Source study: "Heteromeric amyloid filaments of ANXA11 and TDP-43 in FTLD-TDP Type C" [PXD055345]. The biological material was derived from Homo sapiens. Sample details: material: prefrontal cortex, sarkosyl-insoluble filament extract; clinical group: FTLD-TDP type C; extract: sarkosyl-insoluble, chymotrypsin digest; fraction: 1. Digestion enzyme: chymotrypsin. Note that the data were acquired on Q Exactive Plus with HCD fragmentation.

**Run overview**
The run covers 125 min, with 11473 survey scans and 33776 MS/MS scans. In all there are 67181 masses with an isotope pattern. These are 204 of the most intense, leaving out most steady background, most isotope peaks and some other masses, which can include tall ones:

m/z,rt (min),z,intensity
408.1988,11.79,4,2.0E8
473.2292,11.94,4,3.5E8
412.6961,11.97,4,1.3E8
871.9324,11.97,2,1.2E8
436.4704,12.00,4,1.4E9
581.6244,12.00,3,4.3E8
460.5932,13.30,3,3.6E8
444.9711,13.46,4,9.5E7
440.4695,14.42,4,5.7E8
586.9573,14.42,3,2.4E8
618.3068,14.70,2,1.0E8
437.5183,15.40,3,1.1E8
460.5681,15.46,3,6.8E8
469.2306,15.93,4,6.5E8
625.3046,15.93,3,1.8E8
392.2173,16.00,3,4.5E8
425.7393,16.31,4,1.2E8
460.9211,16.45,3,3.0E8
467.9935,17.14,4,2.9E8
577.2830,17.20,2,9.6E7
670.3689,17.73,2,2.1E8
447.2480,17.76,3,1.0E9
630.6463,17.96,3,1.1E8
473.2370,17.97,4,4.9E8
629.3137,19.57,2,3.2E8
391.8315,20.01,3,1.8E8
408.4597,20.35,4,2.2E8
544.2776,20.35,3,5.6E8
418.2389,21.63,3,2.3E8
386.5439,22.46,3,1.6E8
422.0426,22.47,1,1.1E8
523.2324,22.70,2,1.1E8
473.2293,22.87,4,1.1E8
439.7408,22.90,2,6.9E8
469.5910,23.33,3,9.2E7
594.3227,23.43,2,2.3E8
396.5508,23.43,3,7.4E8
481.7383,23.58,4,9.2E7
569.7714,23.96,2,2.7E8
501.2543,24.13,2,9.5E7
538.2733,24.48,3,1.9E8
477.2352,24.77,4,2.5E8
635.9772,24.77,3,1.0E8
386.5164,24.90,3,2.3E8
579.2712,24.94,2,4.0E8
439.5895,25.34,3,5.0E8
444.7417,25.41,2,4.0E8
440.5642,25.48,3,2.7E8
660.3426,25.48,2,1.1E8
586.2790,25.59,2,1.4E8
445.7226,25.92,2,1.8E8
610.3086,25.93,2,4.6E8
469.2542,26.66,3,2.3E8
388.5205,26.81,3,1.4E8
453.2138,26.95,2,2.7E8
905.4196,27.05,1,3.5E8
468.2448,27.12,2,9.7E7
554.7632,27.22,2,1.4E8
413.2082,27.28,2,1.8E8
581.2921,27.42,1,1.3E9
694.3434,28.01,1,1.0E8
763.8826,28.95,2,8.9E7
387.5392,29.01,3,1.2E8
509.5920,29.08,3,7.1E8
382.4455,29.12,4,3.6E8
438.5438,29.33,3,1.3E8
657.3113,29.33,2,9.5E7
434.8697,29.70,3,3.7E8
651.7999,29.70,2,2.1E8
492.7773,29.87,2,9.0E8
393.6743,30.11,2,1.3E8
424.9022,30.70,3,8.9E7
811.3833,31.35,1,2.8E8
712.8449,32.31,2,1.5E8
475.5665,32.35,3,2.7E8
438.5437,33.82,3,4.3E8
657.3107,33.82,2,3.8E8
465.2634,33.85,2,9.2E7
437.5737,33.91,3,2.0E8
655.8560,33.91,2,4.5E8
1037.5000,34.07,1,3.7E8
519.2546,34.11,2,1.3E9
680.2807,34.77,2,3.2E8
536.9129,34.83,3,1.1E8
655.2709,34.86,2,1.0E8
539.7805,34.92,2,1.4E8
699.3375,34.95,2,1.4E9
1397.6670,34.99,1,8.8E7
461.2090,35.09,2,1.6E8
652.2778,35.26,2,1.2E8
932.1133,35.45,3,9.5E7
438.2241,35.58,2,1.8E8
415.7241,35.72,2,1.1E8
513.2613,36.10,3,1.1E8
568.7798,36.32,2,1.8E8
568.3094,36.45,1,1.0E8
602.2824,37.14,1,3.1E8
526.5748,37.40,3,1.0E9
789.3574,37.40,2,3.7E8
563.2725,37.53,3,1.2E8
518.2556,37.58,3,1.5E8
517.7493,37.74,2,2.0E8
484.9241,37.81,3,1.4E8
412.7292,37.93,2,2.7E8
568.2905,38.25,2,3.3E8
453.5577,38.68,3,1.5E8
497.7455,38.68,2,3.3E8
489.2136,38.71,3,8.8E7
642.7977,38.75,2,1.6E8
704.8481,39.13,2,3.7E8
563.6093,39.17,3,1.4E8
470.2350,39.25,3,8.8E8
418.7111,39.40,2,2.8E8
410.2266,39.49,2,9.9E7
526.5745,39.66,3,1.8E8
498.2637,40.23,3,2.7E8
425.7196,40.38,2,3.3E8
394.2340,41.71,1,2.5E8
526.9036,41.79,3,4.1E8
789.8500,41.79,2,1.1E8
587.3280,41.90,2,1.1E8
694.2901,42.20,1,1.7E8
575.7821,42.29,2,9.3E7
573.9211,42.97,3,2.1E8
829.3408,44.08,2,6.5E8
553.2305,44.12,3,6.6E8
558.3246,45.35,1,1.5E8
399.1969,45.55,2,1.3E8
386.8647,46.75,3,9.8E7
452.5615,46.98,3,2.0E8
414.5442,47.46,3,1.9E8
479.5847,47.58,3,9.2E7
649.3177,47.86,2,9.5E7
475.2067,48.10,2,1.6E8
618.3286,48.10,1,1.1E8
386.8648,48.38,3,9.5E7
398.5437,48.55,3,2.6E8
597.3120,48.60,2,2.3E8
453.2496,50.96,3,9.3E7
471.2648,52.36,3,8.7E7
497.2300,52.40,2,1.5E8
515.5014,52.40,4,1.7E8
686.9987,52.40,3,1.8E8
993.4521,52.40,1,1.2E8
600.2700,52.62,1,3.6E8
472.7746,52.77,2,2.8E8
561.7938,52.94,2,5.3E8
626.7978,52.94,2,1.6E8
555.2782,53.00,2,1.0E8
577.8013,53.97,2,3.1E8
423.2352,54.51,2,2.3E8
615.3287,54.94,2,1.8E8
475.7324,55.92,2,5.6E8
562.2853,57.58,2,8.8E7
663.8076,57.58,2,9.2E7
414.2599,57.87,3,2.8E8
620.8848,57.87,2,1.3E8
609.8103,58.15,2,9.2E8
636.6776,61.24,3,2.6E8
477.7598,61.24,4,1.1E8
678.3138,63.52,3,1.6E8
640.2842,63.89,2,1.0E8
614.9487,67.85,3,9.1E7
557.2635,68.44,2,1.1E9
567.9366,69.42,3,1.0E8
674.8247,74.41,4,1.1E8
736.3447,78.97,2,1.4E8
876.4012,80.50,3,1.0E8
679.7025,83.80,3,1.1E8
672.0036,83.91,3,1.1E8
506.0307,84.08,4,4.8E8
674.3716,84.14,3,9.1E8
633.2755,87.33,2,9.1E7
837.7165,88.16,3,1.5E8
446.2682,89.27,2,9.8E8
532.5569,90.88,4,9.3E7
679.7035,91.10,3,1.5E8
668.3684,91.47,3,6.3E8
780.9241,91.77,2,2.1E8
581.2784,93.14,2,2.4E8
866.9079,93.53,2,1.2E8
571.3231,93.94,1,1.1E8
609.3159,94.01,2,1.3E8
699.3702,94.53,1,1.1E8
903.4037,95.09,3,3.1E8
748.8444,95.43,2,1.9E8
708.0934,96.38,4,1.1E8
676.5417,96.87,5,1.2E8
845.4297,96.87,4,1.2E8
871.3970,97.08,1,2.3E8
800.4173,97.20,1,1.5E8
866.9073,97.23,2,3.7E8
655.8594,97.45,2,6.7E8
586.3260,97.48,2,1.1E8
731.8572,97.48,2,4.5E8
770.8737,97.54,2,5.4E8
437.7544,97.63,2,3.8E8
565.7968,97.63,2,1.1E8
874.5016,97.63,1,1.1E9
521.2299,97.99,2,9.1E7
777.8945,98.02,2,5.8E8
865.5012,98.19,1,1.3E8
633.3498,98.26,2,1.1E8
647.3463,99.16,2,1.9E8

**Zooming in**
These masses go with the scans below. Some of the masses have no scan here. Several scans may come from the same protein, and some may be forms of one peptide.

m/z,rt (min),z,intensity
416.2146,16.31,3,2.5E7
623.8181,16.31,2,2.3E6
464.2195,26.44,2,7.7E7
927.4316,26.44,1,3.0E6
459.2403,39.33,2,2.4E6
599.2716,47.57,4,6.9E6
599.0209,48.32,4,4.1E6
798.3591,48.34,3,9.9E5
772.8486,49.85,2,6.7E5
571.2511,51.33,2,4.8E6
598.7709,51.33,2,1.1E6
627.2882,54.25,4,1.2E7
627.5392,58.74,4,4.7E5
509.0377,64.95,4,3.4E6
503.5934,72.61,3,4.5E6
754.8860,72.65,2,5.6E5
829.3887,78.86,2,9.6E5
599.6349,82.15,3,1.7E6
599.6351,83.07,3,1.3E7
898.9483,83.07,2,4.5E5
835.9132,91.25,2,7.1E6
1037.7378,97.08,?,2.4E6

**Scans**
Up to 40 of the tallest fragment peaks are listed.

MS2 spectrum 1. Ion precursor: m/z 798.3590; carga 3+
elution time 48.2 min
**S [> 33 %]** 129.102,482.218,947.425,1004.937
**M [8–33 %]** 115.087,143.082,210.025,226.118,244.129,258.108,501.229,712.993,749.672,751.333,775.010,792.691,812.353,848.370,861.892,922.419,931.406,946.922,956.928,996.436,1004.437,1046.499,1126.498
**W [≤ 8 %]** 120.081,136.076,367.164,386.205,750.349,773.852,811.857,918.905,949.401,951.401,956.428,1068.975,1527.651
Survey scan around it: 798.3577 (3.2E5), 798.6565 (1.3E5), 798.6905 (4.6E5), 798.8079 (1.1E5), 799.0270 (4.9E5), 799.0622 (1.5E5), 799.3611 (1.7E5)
Assigned peaks:
a2: 115.087
imm(F): 120.081
b2: 143.082
int. DK: 244.129
b3: 258.108
int. PGPD: 367.164
b4: 386.205
y3: 482.218
b5: 501.229
parent-NH3(3+): 792.691
y13(2+): 811.857
y13(2+) M+1: 812.353
y7: 848.370
y16(2+): 946.922
b18(2+): 956.428
y17(2+): 1004.437
Interpretation: AADKDGNVTC[Carbamidomethyl]EREVPGPDC[Carbamidomethyl]RF - 0.90
From: Fascin (FSCN1, Q16658)

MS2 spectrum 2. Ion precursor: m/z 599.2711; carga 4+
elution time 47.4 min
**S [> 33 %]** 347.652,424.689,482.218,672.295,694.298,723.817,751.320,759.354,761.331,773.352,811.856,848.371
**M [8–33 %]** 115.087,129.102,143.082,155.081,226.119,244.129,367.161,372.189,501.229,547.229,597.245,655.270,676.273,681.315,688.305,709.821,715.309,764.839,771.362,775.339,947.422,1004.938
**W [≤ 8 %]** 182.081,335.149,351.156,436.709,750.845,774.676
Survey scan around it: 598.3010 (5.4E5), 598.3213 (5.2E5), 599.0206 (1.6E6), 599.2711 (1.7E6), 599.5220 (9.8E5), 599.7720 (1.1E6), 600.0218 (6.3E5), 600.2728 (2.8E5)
Assigned peaks:
a2: 115.087
b2: 143.082
int. PG: 155.081
int. DK: 244.129
y5(2+): 347.652
y6-H2O(2+): 367.161
int. GNVT: 372.189
y7(2+): 424.689
b9(2+): 436.709
y3: 482.218
b5: 501.229
int. TC[Carbamidomethyl]ER: 547.229
y4: 597.245
b7-NH3: 655.270
b7: 672.295
y11(2+): 681.315
y5: 694.298
b13-NH3(2+): 715.309
b13(2+): 723.817
y6: 751.320
y12(2+): 761.331
b14-NH3(2+): 764.839
b8: 771.362
b14(2+): 773.352
y20(3+): 774.676
y13(2+): 811.856
y7: 848.371
Interpretation: AADKDGNVTC[Carbamidomethyl]EREVPGPDC[Carbamidomethyl]RF at M+1 - 0.99
From: Fascin (FSCN1, Q16658)

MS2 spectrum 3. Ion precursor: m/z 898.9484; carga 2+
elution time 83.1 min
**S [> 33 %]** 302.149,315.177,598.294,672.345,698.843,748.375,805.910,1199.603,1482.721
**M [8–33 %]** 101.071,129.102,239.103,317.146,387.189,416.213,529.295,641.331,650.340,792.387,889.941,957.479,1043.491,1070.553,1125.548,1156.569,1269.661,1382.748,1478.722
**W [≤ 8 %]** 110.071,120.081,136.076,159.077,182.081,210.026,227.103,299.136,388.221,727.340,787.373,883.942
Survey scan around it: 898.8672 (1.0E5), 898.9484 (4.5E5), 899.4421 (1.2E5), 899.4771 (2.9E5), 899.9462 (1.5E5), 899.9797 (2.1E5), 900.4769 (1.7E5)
Assigned peaks:
b2: 159.077
y2: 302.149
b3: 315.177
b6: 598.294
b12(2+): 641.331
y5: 672.345
b13(2+): 698.843
b7: 727.340
b14(2+): 748.375
y6: 787.373
parent-H2O(2+): 889.941
y8: 957.479
y9: 1070.553
b11: 1125.548
y10: 1199.603
b14-NH3: 1478.722
y13: 1482.721
Interpretation: SARPADEIAVDRDVPW - 0.99
From: Fascin (FSCN1, Q16658)

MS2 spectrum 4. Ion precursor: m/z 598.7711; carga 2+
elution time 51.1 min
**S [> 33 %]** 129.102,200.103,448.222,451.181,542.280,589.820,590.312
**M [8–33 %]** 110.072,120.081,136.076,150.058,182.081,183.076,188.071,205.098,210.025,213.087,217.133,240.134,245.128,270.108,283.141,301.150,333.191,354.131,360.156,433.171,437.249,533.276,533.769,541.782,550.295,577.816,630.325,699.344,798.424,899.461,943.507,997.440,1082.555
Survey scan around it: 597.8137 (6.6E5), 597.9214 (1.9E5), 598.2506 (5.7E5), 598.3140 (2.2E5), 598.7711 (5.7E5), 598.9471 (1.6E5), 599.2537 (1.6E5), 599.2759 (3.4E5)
Assigned peaks:
b2-NH3: 183.076
b2: 200.103
y1: 205.098
b3-H2O: 283.141
b3: 301.150
y2: 333.191
y4: 533.276
y5: 630.325
y6-H3PO4: 699.344
y7-H3PO4: 798.424
y8-H3PO4: 899.461
y8: 997.440
Interpretation: AQTVS[Phospho]PAEKW - 0.99
From: Fascin (FSCN1, Q16658)

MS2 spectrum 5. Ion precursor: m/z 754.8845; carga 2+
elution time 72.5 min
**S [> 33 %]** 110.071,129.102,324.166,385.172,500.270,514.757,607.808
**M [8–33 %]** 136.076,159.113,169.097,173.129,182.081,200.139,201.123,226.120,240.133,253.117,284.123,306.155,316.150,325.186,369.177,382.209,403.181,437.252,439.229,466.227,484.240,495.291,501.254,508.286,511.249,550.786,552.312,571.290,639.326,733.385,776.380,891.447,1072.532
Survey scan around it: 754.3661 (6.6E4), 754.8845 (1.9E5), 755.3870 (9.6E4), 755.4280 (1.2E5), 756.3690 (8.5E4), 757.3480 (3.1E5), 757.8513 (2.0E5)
Assigned peaks:
imm(H): 110.071
imm(Y): 136.076
a2: 159.113
b2-H2O: 169.097
y1: 182.081
int. PQ: 226.120
b3-H2O: 306.155
b3: 324.166
int. PQV: 325.186
b4: 437.252
int. PQVN: 439.229
b9(2+): 501.254
b5: 508.286
b10(2+): 550.786
int. PQVNI: 552.312
b11(2+): 607.808
b6: 639.326
y6: 733.385
b7: 776.380
y9: 1072.532
Interpretation: SVHIAMHPQVNIY - 0.99
From: Fascin (FSCN1, Q16658)

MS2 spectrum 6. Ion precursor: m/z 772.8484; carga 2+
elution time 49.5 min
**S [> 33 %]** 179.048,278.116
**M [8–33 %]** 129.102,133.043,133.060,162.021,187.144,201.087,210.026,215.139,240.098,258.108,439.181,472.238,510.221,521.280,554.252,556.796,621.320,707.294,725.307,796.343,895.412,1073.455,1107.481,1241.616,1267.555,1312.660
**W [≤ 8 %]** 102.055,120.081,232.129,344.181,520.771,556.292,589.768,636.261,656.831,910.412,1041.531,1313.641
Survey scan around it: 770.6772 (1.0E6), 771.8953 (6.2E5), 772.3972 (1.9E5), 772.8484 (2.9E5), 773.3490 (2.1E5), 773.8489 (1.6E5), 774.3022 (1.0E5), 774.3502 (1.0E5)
Assigned peaks:
imm(E): 102.055
imm(C(cam)): 133.043
y1: 179.048
a2: 187.144
int. EA: 201.087
b2: 215.139
int. EQ-H2O: 240.098
int. EQ: 258.108
y2: 278.116
b3: 344.181
int. PPDE: 439.181
b4: 472.238
int. PPDEA: 510.221
b8: 910.412
y11: 1073.455
Interpretation: TLEQPPDEAGSAAVC[Carbamidomethyl] - 0.90
From: Fascin (FSCN1, Q16658)

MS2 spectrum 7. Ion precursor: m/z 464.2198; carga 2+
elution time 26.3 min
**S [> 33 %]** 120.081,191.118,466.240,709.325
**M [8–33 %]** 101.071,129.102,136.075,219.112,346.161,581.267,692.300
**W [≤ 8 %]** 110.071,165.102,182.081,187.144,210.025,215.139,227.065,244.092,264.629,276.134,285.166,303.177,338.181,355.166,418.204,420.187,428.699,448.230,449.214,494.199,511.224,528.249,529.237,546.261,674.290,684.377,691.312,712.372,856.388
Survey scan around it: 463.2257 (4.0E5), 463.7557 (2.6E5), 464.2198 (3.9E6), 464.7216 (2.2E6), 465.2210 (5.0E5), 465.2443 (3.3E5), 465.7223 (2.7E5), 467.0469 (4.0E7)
Assigned peaks:
imm(Q): 101.071
imm(F): 120.081
imm(Y): 136.075
y1: 182.081
a2: 191.118
b2: 219.112
int. QD: 244.092
int. FQ: 276.134
int. QR: 285.166
y2: 338.181
y5-H2O(2+): 346.161
y5(2+): 355.166
y6-NH3(2+): 420.187
y6(2+): 428.699
y3-H2O: 448.230
y3-NH3: 449.214
y3: 466.240
int. QDQR: 528.249
y4: 581.267
y5-H2O: 691.312
y5-NH3: 692.300
y5: 709.325
y6: 856.388
Interpretation: AFQDQRY - 0.99
From: Fascin (FSCN1, Q16658)

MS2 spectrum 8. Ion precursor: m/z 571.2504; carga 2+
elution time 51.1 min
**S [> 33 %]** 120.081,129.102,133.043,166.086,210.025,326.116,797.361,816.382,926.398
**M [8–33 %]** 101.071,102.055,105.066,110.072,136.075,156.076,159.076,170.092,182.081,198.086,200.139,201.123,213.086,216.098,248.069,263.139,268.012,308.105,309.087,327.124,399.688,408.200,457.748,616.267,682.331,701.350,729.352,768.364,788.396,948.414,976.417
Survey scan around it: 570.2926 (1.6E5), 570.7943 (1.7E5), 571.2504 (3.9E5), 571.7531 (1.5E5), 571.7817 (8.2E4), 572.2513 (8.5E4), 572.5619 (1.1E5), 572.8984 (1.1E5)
Assigned peaks:
imm(E): 102.055
imm(F): 120.081
imm(C(cam)): 133.043
int. GT: 159.076
y1: 166.086
b3-H2O: 198.086
int. LS: 201.123
b3: 216.098
int. SC[Carbamidomethyl]: 248.069
y2-H2O: 308.105
y2: 326.116
b8-H2O(2+): 399.688
b6: 616.267
y5: 682.331
b7: 729.352
y6: 797.361
b8: 816.382
y7: 926.398
a9: 948.414
b9: 976.417
Interpretation: GGTEDRLSC[Carbamidomethyl]F - 0.99
From: Fascin (FSCN1, Q16658)

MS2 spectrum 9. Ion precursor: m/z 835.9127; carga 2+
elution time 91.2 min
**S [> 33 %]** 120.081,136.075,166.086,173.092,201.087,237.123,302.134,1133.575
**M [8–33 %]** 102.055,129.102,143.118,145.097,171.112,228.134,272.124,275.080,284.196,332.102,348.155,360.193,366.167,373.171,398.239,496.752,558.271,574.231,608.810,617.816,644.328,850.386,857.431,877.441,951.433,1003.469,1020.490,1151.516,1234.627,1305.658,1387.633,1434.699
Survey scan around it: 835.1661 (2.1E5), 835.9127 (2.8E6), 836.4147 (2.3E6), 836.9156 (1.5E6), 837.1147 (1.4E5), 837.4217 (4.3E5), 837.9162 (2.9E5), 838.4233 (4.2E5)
Assigned peaks:
imm(E): 102.055
imm(F): 120.081
imm(Y): 136.075
a2: 143.118
int. TA-CO: 145.097
y1: 166.086
b2: 171.112
int. TA: 173.092
int. AE: 201.087
int. IN: 228.134
y2: 237.123
int. AEA: 272.124
int. NC[Carbamidomethyl]: 275.080
b3: 284.196
int. TAE: 302.134
int. NC[Carbamidomethyl]G: 332.102
y3-H2O: 348.155
y3: 366.167
int. TAEA: 373.171
b4: 398.239
b5: 558.271
b11-H2O(2+): 608.810
b11(2+): 617.816
b12-H2O(2+): 644.328
b8: 857.431
b9-NH3: 1003.469
b9: 1020.490
b10: 1133.575
b11: 1234.627
b12: 1305.658
y12: 1387.633
b13: 1434.699
Interpretation: GLINC[Carbamidomethyl]GNKYLTAEAF - 0.99
From: Fascin (FSCN1, Q16658)

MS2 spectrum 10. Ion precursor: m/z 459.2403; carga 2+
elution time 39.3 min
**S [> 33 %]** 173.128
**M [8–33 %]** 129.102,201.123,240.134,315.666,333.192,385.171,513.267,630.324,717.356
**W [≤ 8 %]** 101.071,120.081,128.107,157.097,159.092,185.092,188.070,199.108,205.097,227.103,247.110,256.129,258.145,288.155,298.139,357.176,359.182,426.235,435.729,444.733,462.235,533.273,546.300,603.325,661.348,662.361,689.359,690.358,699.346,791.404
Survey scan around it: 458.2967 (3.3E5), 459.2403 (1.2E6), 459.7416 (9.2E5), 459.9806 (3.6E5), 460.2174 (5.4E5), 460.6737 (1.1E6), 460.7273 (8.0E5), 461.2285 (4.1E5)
Against scan 4, the neutral mass is about 279.06 Da lighter. Shared peaks include that scan's y1, y2, y4 and y5.
Assigned peaks:
int. SP-CO: 157.097
imm(W): 159.092
a2: 173.128
int. SP: 185.092
b2: 201.123
y1: 205.097
int. EK-H2O: 240.134
int. SPA: 256.129
int. EK: 258.145
b3: 288.155
int. PAE: 298.139
y5(2+): 315.666
y2: 333.192
y6(2+): 359.182
int. SPAE: 385.171
int. PAEK: 426.235
y3: 462.235
y4: 533.273
y5: 630.324
y6-H2O: 699.346
y6: 717.356
Interpretation: TVSPAEKW - 0.99
From: Fascin (FSCN1, Q16658)

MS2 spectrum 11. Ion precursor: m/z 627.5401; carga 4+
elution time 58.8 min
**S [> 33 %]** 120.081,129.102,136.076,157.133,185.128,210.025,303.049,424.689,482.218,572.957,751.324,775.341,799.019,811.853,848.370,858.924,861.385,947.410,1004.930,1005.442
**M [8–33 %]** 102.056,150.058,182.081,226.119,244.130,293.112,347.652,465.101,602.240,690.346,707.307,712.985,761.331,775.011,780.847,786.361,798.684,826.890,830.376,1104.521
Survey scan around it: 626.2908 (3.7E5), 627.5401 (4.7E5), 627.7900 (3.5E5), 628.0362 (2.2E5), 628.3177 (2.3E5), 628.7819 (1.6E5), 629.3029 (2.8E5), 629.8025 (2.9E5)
Compared with scan 1, the neutral mass is about 114.08 Da heavier. Shared peaks include scan 1's y3, y7 and y13(2+).
Assigned peaks:
imm(E): 102.056
imm(F): 120.081
a2: 157.133
b2: 185.128
int. DK: 244.130
y5(2+): 347.652
y7(2+): 424.689
y3: 482.218
y18(3+): 712.985
y6: 751.324
y12(2+): 761.331
y20(3+): 775.011
y20(3+) M+1: 775.341
b14(2+): 780.847
b8: 786.361
y21(3+): 798.684
y21(3+) M+1: 799.019
y13(2+): 811.853
b15(2+): 830.376
y7: 848.370
y14(2+): 861.385
y16(2+): 947.410
y17(2+): 1004.930
Interpretation: LAADKDGN[Deamidated]VTC[Carbamidomethyl]EREVPGPDC[Carbamidomethyl]RF - 0.98
From: Fascin (FSCN1, Q16658)

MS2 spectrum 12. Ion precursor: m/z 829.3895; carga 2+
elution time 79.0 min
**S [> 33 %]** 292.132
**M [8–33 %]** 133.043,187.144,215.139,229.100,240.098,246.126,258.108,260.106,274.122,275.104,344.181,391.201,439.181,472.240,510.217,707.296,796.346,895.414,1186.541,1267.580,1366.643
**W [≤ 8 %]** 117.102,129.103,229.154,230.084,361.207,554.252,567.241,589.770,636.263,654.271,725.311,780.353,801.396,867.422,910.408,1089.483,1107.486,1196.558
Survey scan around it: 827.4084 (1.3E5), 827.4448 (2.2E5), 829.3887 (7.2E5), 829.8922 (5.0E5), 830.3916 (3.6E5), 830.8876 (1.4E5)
Compared with scan 6, the neutral mass is about 113.08 Da heavier. Recurring here: that scan's b2, b3, b4 and b8. Shifted by that mass: scan 6's y1 to 292.132 (y2 here), y2 to 391.201 (y3 here), y11 to 1186.541 (y12 here).
Assigned peaks:
imm(C(cam)): 133.043
a2: 187.144
b2: 215.139
int. EQ-H2O: 240.098
int. EQ: 258.108
int. VC[Carbamidomethyl]: 260.106
y2-H2O: 274.122
y2: 292.132
b3: 344.181
y3: 391.201
int. PPDE: 439.181
b4: 472.240
int. PPDEA: 510.217
int. PPDEAG: 567.241
b8: 910.408
y11: 1089.483
b11-H2O: 1107.486
y12: 1186.541
b13: 1267.580
b14: 1366.643
Interpretation: TLEQPPDEAGSAAVC[Carbamidomethyl]L - 0.99
From: Fascin (FSCN1, Q16658)

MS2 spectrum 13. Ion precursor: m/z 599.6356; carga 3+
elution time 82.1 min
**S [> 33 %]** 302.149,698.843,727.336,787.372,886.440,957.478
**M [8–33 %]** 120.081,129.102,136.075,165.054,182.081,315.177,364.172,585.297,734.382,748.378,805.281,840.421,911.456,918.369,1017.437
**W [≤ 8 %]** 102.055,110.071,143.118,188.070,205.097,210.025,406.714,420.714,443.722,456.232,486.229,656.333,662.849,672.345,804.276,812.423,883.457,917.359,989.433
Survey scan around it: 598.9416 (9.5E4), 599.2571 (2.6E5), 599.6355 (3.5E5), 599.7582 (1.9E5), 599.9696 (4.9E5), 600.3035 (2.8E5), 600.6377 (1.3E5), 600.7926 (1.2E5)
The same neutral mass as scan 3, in a different charge state. Recurring here: scan 3's b3, b7, b13(2+), b14(2+), y2, y5, y6 and y8.
Assigned peaks:
imm(E): 102.055
y1: 205.097
y2: 302.149
b3: 315.177
b7(2+): 364.172
b8(2+): 420.714
y7(2+): 443.722
b9(2+): 456.232
int. VDRD: 486.229
y5: 672.345
b13(2+): 698.843
b7: 727.336
b14(2+): 748.378
y6: 787.372
a8: 812.423
b8: 840.421
a9: 883.457
y7: 886.440
b9: 911.456
y8: 957.478
Interpretation: SARPADEIAVDRDVPW - 0.99
From: Fascin (FSCN1, Q16658)

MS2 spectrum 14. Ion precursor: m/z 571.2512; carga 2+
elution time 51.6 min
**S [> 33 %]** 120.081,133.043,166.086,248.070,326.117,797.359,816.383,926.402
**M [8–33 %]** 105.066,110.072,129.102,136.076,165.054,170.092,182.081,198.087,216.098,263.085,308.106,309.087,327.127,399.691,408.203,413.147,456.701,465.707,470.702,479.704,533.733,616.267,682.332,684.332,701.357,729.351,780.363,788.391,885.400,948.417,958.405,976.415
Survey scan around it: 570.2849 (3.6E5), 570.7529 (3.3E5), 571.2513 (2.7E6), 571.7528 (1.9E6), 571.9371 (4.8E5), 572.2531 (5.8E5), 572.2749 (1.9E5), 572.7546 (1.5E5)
Same precursor as scan 8. Shared peaks include scan 8's b7, b8, b9, y1, y2, y5, y6 and y7.
Assigned peaks:
imm(F): 120.081
imm(C(cam)): 133.043
y1: 166.086
b3-H2O: 198.087
b3: 216.098
int. SC[Carbamidomethyl]: 248.070
y2-H2O: 308.106
y2: 326.117
b4-H2O: 327.127
b8-H2O(2+): 399.691
y3: 413.147
b9-H2O(2+): 479.704
y9-H2O(2+): 533.733
b6: 616.267
y5: 682.332
a7: 701.357
b7: 729.351
a8: 788.391
y6: 797.359
b8: 816.383
y7: 926.402
a9: 948.417
b9-H2O: 958.405
b9: 976.415
Interpretation: GGTEDRLSC[Carbamidomethyl]F - 0.99
From: Fascin (FSCN1, Q16658)

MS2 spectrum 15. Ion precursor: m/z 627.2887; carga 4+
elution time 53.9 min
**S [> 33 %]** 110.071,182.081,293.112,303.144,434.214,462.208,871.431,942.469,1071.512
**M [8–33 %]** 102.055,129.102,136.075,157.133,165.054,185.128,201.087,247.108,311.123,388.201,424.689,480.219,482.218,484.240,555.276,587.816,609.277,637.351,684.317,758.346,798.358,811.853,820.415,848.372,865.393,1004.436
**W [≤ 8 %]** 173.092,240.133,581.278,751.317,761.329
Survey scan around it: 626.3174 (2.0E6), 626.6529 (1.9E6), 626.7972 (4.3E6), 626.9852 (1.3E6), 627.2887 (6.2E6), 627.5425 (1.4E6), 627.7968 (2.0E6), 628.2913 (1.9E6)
Against scan 11, the neutral mass is about 1.01 Da lighter. The peaks in common include that scan's b2, y3, y6, y7, y7(2+), y12(2+) and y13(2+). Moved by the same mass, divided by the ion's charge: that scan's y17(2+) to 1004.436, y21(3+) to 798.358.
Assigned peaks:
imm(E): 102.055
a2: 157.133
b2: 185.128
y7(2+): 424.689
b9-NH3(2+): 434.214
y3: 482.218
b10-H2O(2+): 484.240
y6: 751.317
y12(2+): 761.329
y21(3+): 798.358
y13(2+): 811.853
y7: 848.372
y17(2+): 1004.436
Interpretation: LAADKDGNVTC[Carbamidomethyl]EREVPGPDC[Carbamidomethyl]RF - 0.90
From: Fascin (FSCN1, Q16658)

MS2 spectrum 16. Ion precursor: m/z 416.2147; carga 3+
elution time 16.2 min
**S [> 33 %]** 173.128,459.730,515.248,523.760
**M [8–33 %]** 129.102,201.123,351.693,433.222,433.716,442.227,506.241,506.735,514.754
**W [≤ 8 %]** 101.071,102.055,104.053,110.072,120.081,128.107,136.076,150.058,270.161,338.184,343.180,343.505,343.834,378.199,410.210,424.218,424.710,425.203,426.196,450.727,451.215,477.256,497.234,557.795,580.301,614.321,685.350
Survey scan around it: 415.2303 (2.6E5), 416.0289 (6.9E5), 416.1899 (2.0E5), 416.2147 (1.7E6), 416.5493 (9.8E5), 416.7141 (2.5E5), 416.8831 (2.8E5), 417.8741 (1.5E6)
Assigned peaks:
imm(Q): 101.071
imm(E): 102.055
imm(H): 110.072
imm(Y): 136.076
a2: 173.128
b2: 201.123
y2: 338.184
y5-NH3(2+): 343.180
y5(2+): 351.693
parent-H2O(3+): 410.210
y7-H2O(2+): 450.727
y7-NH3(2+): 451.215
y7(2+): 459.730
y3-NH3: 477.256
y8-H2O(2+): 514.754
y8-NH3(2+): 515.248
y8(2+): 523.760
y9(2+): 580.301
y4-NH3: 614.321
y5-NH3: 685.350
Interpretation: SLQSEAHRRY - 0.99
From: Fascin (FSCN1, Q16658)

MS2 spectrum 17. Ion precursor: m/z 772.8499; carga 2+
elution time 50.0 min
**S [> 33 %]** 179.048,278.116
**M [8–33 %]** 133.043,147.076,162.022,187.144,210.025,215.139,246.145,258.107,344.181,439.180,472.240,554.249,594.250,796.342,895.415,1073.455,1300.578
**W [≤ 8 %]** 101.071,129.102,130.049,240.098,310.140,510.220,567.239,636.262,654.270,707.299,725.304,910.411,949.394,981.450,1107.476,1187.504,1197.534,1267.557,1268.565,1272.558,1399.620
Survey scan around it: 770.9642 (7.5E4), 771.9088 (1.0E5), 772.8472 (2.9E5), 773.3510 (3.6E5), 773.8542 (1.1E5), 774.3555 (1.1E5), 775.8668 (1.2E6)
Same precursor as scan 6. Shared peaks include that scan's b2, b3, b4, b8, y1, y2 and y11.
Assigned peaks:
imm(Q): 101.071
imm(C(cam)): 133.043
y1: 179.048
a2: 187.144
b2: 215.139
int. EQ-H2O: 240.098
int. EQ: 258.107
y2: 278.116
int. PPD: 310.140
b3: 344.181
int. PPDE: 439.180
b4: 472.240
int. PPDEA: 510.220
int. PPDEAG: 567.239
b8: 910.411
b9: 981.450
y11: 1073.455
Interpretation: TLEQPPDEAGSAAVC[Carbamidomethyl] - 0.99
From: Fascin (FSCN1, Q16658)

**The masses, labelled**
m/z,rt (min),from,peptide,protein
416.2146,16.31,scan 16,SLQSEAHRRY,FSCN1
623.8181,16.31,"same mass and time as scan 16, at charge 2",SLQSEAHRRY,FSCN1
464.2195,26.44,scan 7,AFQDQRY,FSCN1
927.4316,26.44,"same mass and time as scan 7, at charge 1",AFQDQRY,FSCN1
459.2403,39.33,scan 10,TVSPAEKW,FSCN1
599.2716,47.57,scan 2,AADKDGNVTC[Carbamidomethyl]EREVPGPDC[Carbamidomethyl]RF at M+1,FSCN1
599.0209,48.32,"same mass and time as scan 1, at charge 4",AADKDGNVTC[Carbamidomethyl]EREVPGPDC[Carbamidomethyl]RF,FSCN1
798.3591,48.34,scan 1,AADKDGNVTC[Carbamidomethyl]EREVPGPDC[Carbamidomethyl]RF,FSCN1
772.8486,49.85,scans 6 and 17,TLEQPPDEAGSAAVC[Carbamidomethyl],FSCN1
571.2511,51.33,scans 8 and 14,GGTEDRLSC[Carbamidomethyl]F,FSCN1
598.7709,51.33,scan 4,AQTVS[Phospho]PAEKW,FSCN1
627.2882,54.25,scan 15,LAADKDGNVTC[Carbamidomethyl]EREVPGPDC[Carbamidomethyl]RF,FSCN1
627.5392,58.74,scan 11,LAADKDGN[Deamidated]VTC[Carbamidomethyl]EREVPGPDC[Carbamidomethyl]RF,FSCN1
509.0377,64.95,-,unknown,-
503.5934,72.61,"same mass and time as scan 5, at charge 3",SVHIAMHPQVNIY,FSCN1
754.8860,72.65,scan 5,SVHIAMHPQVNIY,FSCN1
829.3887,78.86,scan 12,TLEQPPDEAGSAAVC[Carbamidomethyl]L,FSCN1
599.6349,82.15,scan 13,SARPADEIAVDRDVPW,FSCN1
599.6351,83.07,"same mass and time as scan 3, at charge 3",SARPADEIAVDRDVPW,FSCN1
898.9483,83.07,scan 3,SARPADEIAVDRDVPW,FSCN1
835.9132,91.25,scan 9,GLINC[Carbamidomethyl]GNKYLTAEAF,FSCN1
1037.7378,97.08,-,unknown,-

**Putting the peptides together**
- Scans 1, 2, 3, 4, 5, 6, 7, 8, 9, 10, 11, 12, 13, 14, 15, 16 and 17: 12 peptides of Fascin (FSCN1, Q16658). These scans cover residues 15-29, 47-62, 70-91, 102-111, 113-145, 156-171 and 180-186 of its 493 residues.